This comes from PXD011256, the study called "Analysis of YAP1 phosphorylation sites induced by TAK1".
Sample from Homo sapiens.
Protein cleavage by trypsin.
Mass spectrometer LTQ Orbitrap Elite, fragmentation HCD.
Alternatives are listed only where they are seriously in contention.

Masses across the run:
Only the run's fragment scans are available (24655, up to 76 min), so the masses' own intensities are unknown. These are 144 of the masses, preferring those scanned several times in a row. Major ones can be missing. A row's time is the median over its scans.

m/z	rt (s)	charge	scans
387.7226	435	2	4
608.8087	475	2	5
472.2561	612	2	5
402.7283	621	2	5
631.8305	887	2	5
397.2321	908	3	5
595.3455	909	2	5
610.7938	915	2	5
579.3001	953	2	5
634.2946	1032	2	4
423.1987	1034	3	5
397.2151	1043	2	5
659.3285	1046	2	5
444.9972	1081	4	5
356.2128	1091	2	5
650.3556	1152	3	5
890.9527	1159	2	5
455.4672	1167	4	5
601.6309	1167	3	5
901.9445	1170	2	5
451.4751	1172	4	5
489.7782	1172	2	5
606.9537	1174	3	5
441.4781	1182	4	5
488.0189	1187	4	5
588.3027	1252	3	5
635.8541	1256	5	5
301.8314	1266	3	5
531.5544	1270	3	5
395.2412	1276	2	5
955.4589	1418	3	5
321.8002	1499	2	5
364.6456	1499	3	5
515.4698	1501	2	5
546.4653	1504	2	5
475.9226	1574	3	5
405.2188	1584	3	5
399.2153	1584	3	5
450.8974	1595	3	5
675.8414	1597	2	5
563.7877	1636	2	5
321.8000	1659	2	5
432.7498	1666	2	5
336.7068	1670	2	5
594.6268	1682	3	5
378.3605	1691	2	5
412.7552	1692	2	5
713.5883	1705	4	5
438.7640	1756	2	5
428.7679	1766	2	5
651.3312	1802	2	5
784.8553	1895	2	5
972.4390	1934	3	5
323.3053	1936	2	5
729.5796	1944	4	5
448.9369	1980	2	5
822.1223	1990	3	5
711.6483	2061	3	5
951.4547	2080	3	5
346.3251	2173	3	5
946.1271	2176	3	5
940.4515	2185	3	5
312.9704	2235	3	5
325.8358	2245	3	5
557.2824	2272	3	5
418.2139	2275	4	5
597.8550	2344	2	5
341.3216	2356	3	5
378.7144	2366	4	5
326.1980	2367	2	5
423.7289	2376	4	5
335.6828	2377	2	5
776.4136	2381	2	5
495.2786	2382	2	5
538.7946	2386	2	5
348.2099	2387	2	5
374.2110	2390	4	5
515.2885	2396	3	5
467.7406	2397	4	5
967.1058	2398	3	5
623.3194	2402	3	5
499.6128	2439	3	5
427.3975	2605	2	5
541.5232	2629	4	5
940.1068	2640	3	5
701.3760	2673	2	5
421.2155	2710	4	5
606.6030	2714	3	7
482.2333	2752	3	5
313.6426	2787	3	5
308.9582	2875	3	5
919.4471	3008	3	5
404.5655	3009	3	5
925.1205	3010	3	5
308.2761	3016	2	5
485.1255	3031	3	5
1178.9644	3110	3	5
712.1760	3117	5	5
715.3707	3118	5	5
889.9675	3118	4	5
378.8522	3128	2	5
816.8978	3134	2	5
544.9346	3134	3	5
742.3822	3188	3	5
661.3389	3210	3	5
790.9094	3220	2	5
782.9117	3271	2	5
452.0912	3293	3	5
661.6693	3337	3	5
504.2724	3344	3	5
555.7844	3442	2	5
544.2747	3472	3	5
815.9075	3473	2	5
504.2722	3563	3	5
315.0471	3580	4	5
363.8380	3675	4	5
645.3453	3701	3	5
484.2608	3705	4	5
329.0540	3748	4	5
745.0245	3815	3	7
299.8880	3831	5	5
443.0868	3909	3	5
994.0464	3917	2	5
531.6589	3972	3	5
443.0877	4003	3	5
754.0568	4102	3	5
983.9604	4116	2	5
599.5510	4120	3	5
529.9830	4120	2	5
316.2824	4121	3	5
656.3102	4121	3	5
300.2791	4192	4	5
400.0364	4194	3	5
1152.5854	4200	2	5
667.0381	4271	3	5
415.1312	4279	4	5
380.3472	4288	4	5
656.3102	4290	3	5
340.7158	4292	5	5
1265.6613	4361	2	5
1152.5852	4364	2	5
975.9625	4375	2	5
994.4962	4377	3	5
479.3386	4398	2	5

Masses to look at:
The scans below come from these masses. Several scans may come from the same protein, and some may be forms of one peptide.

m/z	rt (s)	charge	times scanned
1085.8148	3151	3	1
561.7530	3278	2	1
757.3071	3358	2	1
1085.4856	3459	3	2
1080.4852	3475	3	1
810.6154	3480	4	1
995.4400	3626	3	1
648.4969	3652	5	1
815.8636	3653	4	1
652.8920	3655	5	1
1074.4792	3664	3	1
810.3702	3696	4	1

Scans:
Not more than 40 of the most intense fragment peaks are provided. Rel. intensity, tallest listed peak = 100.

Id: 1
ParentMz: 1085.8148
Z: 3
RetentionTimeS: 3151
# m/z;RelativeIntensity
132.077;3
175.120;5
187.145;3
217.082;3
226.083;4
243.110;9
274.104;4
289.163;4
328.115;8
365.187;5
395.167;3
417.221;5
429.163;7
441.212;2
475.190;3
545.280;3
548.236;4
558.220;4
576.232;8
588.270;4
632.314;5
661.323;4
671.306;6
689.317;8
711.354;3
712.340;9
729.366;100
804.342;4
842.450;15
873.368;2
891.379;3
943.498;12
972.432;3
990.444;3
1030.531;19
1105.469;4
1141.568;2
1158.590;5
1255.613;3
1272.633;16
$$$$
Fragment assignments: 175.12 = y1; 289.16 = y2; 417.22 = y3; 545.28 = y4; 632.31 = y5; 729.37 = y6; 365.19 = y6(2+); 842.45 = y7; 943.50 = y8; 1030.53 = y9; 1158.59 = y10; 1272.63 = y11; 429.16 = b4; 576.23 = b5; 689.32 = b6; 804.34 = b7; 891.38 = b8; 990.44 = b9; 1105.47 = b10; 711.35 = y6-H2O; 712.34 = y6-NH3; 1141.57 = y10-NH3; 1255.61 = y11-NH3; 558.22 = b5-H2O; 671.31 = b6-H2O; 873.37 = b8-H2O; 972.43 = b9-H2O; 548.24 = a5; 661.32 = a6; 217.08 = DT internal; 243.11 = NQ internal; 274.10 = DTG internal; 328.12 = PDD internal; 441.21 = PSQQ internal; 588.27 = PDDFL internal
Best hit: TPDDFLN[Deamidated]SVDEM[Oxidation]DTGDTINQSTLPSQQNR - 99%

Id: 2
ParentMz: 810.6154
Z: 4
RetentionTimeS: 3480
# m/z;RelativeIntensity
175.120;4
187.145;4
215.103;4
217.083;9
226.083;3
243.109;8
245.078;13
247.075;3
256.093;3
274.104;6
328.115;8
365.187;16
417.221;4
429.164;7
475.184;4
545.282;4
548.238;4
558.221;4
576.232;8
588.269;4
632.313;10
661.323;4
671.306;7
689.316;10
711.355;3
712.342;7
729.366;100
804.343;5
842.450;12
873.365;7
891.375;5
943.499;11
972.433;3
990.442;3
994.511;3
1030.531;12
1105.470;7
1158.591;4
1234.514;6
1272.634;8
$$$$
Against scan 1, the neutral mass is about 15.99 Da lighter. Shared peaks include scan 1's y5, y6, y6(2+), y7, y8, y9, y10 and y11.
Fragment assignments: 175.12 = y1; 417.22 = y3; 545.28 = y4; 632.31 = y5; 729.37 = y6; 365.19 = y6(2+); 842.45 = y7; 943.50 = y8; 1030.53 = y9; 1158.59 = y10; 1272.63 = y11; 429.16 = b4; 576.23 = b5; 689.32 = b6; 804.34 = b7; 891.38 = b8; 990.44 = b9; 1105.47 = b10; 1234.51 = b11; 711.36 = y6-H2O; 712.34 = y6-NH3; 558.22 = b5-H2O; 671.31 = b6-H2O; 873.37 = b8-H2O; 972.43 = b9-H2O; 548.24 = a5; 661.32 = a6; 215.10 = VD internal; 217.08 = DT internal; 243.11 = NQ internal; 245.08 = DE internal; 247.08 = MD internal; 256.09 = DTG-H2O internal; 274.10 = DTG internal; 328.12 = PDD internal; 475.18 = PDDF internal; 588.27 = PDDFL internal
Best hit: TPDDFLN[Deamidated]SVDEMDTGDTINQSTLPSQQNR - 98%

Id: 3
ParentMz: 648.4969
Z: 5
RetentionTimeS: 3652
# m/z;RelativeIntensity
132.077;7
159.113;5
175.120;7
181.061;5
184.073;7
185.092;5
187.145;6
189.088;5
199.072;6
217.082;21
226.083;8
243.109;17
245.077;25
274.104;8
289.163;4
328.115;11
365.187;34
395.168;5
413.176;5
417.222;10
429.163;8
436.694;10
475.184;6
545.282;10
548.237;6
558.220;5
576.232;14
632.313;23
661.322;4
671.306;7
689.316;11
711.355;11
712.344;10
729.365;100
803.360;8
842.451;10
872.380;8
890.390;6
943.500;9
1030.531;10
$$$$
Against scan 2, this peptide measures about 0.98 Da lighter. Shared peaks include that scan's y3, y4, y5, y6, y6(2+), y7, y8 and y9. Moved by the same mass: scan 2's b7 to 803.36, b8 to 890.39.
Fragment assignments: 175.12 = y1; 289.16 = y2; 417.22 = y3; 545.28 = y4; 632.31 = y5; 729.37 = y6; 365.19 = y6(2+); 842.45 = y7; 943.50 = y8; 1030.53 = y9; 429.16 = b4; 576.23 = b5; 689.32 = b6; 803.36 = b7; 890.39 = b8; 711.36 = y6-H2O; 712.34 = y6-NH3; 558.22 = b5-H2O; 671.31 = b6-H2O; 872.38 = b8-H2O; 548.24 = a5; 661.32 = a6; 185.09 = PS internal; 189.09 = ST internal; 199.07 = DT-H2O internal; 217.08 = DT internal; 243.11 = NQ internal; 245.08 = DE internal; 274.10 = DTG internal; 328.12 = PDD internal; 475.18 = PDDF internal
Best hit: TPDDFLNSVDEMDTGDTINQSTLPSQQNR - 98%

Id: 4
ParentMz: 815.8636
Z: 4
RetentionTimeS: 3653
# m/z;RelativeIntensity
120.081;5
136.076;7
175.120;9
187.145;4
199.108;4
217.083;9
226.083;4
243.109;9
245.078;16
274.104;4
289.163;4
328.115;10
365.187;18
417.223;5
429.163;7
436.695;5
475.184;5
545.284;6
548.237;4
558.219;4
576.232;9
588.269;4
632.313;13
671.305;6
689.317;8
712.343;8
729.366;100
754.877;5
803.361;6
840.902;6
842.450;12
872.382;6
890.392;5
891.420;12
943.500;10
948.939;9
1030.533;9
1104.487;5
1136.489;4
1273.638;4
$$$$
Against scan 3, this peptide measures about 21.98 Da heavier. Recurring here: scan 3's y3, y4, y5, y6, y6(2+), y7, y8 and y9.
Fragment assignments: 175.12 = y1; 289.16 = y2; 417.22 = y3; 545.28 = y4; 632.31 = y5; 729.37 = y6; 365.19 = y6(2+); 842.45 = y7; 943.50 = y8; 1030.53 = y9; 840.90 = y15(2+); 891.42 = y16(2+); 948.94 = y17(2+); 1136.49 = y20(2+); 199.11 = b2; 429.16 = b4; 576.23 = b5; 689.32 = b6; 803.36 = b7; 890.39 = b8; 1104.49 = b10; 712.34 = y6-NH3; 558.22 = b5-H2O; 671.31 = b6-H2O; 872.38 = b8-H2O; 548.24 = a5; 217.08 = DT internal; 243.11 = NQ internal; 245.08 = DE internal; 274.10 = DTG internal; 328.12 = PDD internal; 475.18 = PDDF internal; 588.27 = PDDFL internal; 120.08 = imm. F
Best hit: TPDDFLNSVDEMDTGDTINQSTLPSQQNR + a sodium ion in place of a proton (+21.982 Da) (site open) - 90%

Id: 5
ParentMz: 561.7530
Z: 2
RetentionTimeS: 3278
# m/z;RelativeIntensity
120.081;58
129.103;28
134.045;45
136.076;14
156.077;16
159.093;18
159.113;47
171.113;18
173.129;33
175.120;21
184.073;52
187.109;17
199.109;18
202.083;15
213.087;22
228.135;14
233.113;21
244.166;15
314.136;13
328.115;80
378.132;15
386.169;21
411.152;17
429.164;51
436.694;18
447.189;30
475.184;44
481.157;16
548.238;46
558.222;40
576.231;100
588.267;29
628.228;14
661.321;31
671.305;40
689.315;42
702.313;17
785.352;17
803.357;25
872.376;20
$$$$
Against scan 3, the neutral mass is about 2115.96 Da lighter. Recurring here: that scan's b4, b5, b6 and b7.
Fragment assignments: 134.05 = y1; 233.11 = y2; 199.11 = b2; 314.14 = b3; 429.16 = b4; 576.23 = b5; 689.32 = b6; 803.36 = b7; 411.15 = b4-H2O; 558.22 = b5-H2O; 671.31 = b6-H2O; 785.35 = b7-H2O; 872.38 = b8-H2O; 171.11 = a2; 548.24 = a5; 661.32 = a6; 159.11 = SV-CO internal; 184.07 = NS-H2O internal; 187.11 = SV internal; 202.08 = NS internal; 213.09 = PD internal; 228.14 = LN internal; 328.12 = PDD internal; 378.13 = DDF internal; 475.18 = PDDF internal; 588.27 = PDDFL internal; 702.31 = PDDFLN internal; 120.08 = imm. F
Best hit: TPDDFLNSVD - 99%

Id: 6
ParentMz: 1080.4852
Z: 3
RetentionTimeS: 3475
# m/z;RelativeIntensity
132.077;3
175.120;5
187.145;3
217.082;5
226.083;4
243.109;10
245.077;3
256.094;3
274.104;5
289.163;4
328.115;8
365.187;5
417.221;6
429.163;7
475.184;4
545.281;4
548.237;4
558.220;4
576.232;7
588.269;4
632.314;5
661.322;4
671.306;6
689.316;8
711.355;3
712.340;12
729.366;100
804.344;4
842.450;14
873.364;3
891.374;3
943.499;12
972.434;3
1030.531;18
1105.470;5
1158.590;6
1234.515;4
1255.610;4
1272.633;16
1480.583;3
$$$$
Same neutral mass as scan 2, at another charge and at about the same time. Recurring here: that scan's y5, y6, y6(2+), y7, y8, y9, y10 and y11.
Fragment assignments: 175.12 = y1; 289.16 = y2; 417.22 = y3; 545.28 = y4; 632.31 = y5; 729.37 = y6; 365.19 = y6(2+); 842.45 = y7; 943.50 = y8; 1030.53 = y9; 1158.59 = y10; 1272.63 = y11; 429.16 = b4; 576.23 = b5; 689.32 = b6; 804.34 = b7; 891.37 = b8; 1105.47 = b10; 1234.52 = b11; 1480.58 = b13; 711.36 = y6-H2O; 712.34 = y6-NH3; 1255.61 = y11-NH3; 558.22 = b5-H2O; 671.31 = b6-H2O; 873.36 = b8-H2O; 972.43 = b9-H2O; 548.24 = a5; 661.32 = a6; 217.08 = DT internal; 243.11 = NQ internal; 245.08 = DE internal; 256.09 = DTG-H2O internal; 274.10 = DTG internal; 328.12 = PDD internal; 475.18 = PDDF internal; 588.27 = PDDFL internal
Best hit: TPDDFLN[Deamidated]SVDEMDTGDTINQSTLPSQQNR - 99%

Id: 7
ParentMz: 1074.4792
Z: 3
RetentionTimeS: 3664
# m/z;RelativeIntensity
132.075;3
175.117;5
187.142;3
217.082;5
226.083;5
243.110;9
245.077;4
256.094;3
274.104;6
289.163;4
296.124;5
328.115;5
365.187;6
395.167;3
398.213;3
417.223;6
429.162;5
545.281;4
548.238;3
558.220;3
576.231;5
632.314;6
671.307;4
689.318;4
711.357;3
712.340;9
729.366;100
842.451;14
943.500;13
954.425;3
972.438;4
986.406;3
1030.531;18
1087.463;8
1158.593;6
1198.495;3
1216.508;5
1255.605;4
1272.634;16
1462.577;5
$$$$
Relative to scan 3, this peptide measures about 17.03 Da lighter. The peaks in common include scan 3's y3, y4, y5, y6, y6(2+), y7, y8 and y9.
Fragment assignments: 289.16 = y2; 417.22 = y3; 545.28 = y4; 632.31 = y5; 729.37 = y6; 365.19 = y6(2+); 842.45 = y7; 943.50 = y8; 1030.53 = y9; 1158.59 = y10; 1272.63 = y11; 429.16 = b4; 576.23 = b5; 689.32 = b6; 972.44 = b9; 1087.46 = b10; 1216.51 = b11; 1462.58 = b13; 711.36 = y6-H2O; 712.34 = y6-NH3; 1255.61 = y11-NH3; 296.12 = b3-H2O; 558.22 = b5-H2O; 671.31 = b6-H2O; 954.43 = b9-H2O; 1198.50 = b11-H2O; 548.24 = a5; 217.08 = DT internal; 243.11 = NQ internal; 245.08 = DE internal; 256.09 = DTG-H2O internal; 274.10 = DTG internal; 328.12 = PDD internal
Best hit: TPDDFLN[Ammonia-loss]SVDEMDTGDTINQSTLPSQQNR - 70% / other - 30%

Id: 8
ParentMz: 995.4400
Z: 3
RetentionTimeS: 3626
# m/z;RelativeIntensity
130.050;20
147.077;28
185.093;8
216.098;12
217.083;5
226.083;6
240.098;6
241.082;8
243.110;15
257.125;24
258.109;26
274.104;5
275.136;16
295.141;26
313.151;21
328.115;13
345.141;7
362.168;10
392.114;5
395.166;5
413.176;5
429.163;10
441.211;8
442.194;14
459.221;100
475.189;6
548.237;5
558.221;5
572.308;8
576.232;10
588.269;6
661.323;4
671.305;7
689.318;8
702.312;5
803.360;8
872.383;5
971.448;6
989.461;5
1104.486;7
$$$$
Relative to scan 3, the neutral mass is about 254.15 Da lighter. The peaks in common include scan 3's b4, b5, b6 and b7.
Fragment assignments: 147.08 = y1; 275.14 = y2; 362.17 = y3; 459.22 = y4; 572.31 = y5; 429.16 = b4; 576.23 = b5; 689.32 = b6; 803.36 = b7; 989.46 = b9; 1104.49 = b10; 130.05 = y1-NH3; 257.13 = y2-H2O; 258.11 = y2-NH3; 345.14 = y3-NH3; 441.21 = y4-H2O; 442.19 = y4-NH3; 558.22 = b5-H2O; 671.31 = b6-H2O; 872.38 = b8-H2O; 971.45 = b9-H2O; 548.24 = a5; 661.32 = a6; 185.09 = PS internal; 216.10 = QS internal; 217.08 = DT internal; 243.11 = NQ internal; 274.10 = DTG internal; 295.14 = PSQ-H2O internal; 313.15 = PSQ internal; 328.12 = PDD internal; 392.11 = DEM[Oxidation] internal; 588.27 = PDDFL internal; 702.31 = PDDFLN internal
Best hit: TPDDFLNSVDEM[Oxidation]DTGDTINQSTLPSQQ - 90%

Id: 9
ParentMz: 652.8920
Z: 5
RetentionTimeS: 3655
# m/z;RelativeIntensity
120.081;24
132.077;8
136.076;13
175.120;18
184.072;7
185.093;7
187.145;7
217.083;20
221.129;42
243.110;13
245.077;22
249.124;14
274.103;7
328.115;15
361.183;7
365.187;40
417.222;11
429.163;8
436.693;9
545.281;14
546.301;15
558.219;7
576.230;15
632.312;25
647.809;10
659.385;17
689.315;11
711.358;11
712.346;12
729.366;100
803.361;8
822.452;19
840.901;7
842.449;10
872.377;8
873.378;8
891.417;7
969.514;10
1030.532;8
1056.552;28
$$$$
Fragment assignments: 175.12 = y1; 417.22 = y3; 545.28 = y4; 632.31 = y5; 729.37 = y6; 365.19 = y6(2+); 842.45 = y7; 1030.53 = y9; 840.90 = y15(2+); 429.16 = b4; 576.23 = b5; 689.32 = b6; 803.36 = b7; 711.36 = y6-H2O; 712.35 = y6-NH3; 558.22 = b5-H2O; 872.38 = b8-H2O; 185.09 = PS internal; 217.08 = DT internal; 243.11 = NQ internal; 245.08 = DE internal; 274.10 = DTG internal; 328.12 = PDD internal; 120.08 = imm. F; 873.38 = b8-H2O isotope
Best hit: TPDDFLNSVDEMDTGDTINQSTLPSQQNR and a sodium ion in place of a proton (+21.982 Da), position not fixed by the fragments - 40% / other - 60%

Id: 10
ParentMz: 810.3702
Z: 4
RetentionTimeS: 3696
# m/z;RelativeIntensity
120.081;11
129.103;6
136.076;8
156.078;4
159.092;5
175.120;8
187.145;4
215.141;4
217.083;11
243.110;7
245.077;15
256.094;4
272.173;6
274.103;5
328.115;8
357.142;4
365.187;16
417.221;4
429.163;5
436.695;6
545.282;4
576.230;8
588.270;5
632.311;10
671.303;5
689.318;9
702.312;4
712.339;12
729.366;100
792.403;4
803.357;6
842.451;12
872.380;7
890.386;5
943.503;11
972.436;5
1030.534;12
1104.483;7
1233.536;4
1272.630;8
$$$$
Same neutral mass as scan 3, in a different charge state. Recurring here: that scan's y3, y4, y5, y6, y6(2+), y7, y8 and y9.
Fragment assignments: 175.12 = y1; 417.22 = y3; 545.28 = y4; 632.31 = y5; 729.37 = y6; 365.19 = y6(2+); 842.45 = y7; 943.50 = y8; 1030.53 = y9; 1272.63 = y11; 429.16 = b4; 576.23 = b5; 689.32 = b6; 803.36 = b7; 890.39 = b8; 1104.48 = b10; 1233.54 = b11; 712.34 = y6-NH3; 792.40 = y14-H2O(2+); 671.30 = b6-H2O; 872.38 = b8-H2O; 972.44 = b9-NH3; 187.15 = TI-CO internal; 215.14 = TI internal; 217.08 = DT internal; 243.11 = NQ internal; 245.08 = DE internal; 256.09 = DTG-H2O internal; 274.10 = DTG internal; 328.12 = PDD internal; 588.27 = PDDFL internal; 702.31 = PDDFLN internal; 120.08 = imm. F
Best hit: TPDDFLNSVDEMDTGDTINQSTLPSQQNR - 99%

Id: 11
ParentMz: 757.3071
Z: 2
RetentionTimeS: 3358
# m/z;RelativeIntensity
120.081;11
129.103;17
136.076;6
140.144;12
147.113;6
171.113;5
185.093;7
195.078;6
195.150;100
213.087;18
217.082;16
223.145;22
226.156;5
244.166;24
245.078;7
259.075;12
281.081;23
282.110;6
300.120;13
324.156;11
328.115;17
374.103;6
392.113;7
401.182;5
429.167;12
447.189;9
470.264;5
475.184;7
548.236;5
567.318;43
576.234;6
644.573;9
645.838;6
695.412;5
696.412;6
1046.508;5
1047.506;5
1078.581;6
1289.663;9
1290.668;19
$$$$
Fragment assignments: 281.08 = y2; 429.17 = b4; 576.23 = b5; 217.08 = y2-CH4SO; 392.11 = y3-H2O; 171.11 = a2; 548.24 = a5; 120.08 = imm. F
Best hit: TPDDFLNSVDEM[Oxidation]D - 75% / other - 25%

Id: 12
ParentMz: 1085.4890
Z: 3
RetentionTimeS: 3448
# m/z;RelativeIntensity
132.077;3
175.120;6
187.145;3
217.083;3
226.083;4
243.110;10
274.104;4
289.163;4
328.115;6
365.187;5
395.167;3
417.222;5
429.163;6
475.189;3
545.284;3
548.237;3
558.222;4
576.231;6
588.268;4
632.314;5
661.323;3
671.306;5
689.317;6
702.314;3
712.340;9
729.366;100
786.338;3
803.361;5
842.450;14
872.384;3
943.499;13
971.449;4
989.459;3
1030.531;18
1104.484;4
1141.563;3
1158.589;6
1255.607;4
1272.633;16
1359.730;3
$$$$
Against scan 1, this peptide measures about 0.98 Da lighter. The peaks in common include that scan's y5, y6, y6(2+), y7, y8, y9, y10 and y11. Moved by the same mass: that scan's b7 to 803.36, b9 to 989.46, b10 to 1104.48.
Fragment assignments: 175.12 = y1; 289.16 = y2; 417.22 = y3; 545.28 = y4; 632.31 = y5; 729.37 = y6; 365.19 = y6(2+); 842.45 = y7; 943.50 = y8; 1030.53 = y9; 1158.59 = y10; 1272.63 = y11; 429.16 = b4; 576.23 = b5; 689.32 = b6; 803.36 = b7; 989.46 = b9; 1104.48 = b10; 712.34 = y6-NH3; 1141.56 = y10-NH3; 1255.61 = y11-NH3; 558.22 = b5-H2O; 671.31 = b6-H2O; 786.34 = b7-NH3; 872.38 = b8-H2O; 971.45 = b9-H2O; 548.24 = a5; 661.32 = a6; 217.08 = DT internal; 243.11 = NQ internal; 274.10 = DTG internal; 328.12 = PDD internal; 588.27 = PDDFL internal; 702.31 = PDDFLN internal
Best hit: TPDDFLNSVDEM[Oxidation]DTGDTINQSTLPSQQNR - 99%

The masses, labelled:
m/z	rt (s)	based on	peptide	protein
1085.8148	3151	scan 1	TPDDFLN[Deamidated]SVDEM[Oxidation]DTGDTINQSTLPSQQNR	YAP1
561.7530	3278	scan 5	TPDDFLNSVD	YAP1
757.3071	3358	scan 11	TPDDFLNSVDEM[Oxidation]D (uncertain)	YAP1, if the peptide is right
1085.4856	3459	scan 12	TPDDFLNSVDEM[Oxidation]DTGDTINQSTLPSQQNR	YAP1
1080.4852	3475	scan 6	TPDDFLN[Deamidated]SVDEMDTGDTINQSTLPSQQNR	YAP1
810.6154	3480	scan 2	TPDDFLN[Deamidated]SVDEMDTGDTINQSTLPSQQNR	YAP1
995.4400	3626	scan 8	TPDDFLNSVDEM[Oxidation]DTGDTINQSTLPSQQ	YAP1
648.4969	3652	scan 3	TPDDFLNSVDEMDTGDTINQSTLPSQQNR	YAP1
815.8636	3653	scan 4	TPDDFLNSVDEMDTGDTINQSTLPSQQNR with a sodium ion in place of a proton (+21.982 Da) (unlocalised)	YAP1
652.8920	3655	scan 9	TPDDFLNSVDEMDTGDTINQSTLPSQQNR with a sodium ion in place of a proton (+21.982 Da); the site is not settled (only a guess)	YAP1, if the peptide is right
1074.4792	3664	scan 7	TPDDFLN[Ammonia-loss]SVDEMDTGDTINQSTLPSQQNR (uncertain)	YAP1, if the peptide is right
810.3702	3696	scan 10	TPDDFLNSVDEMDTGDTINQSTLPSQQNR	YAP1

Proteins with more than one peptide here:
- Scans 1, 2, 3, 4, 5, 6, 8, 10 and 12: 3 peptides of Transcriptional coactivator YAP1 (YAP1, P46937). These scans cover residues 412-440 of its 504 residues. Scans 7, 9 and 11 may belong here too.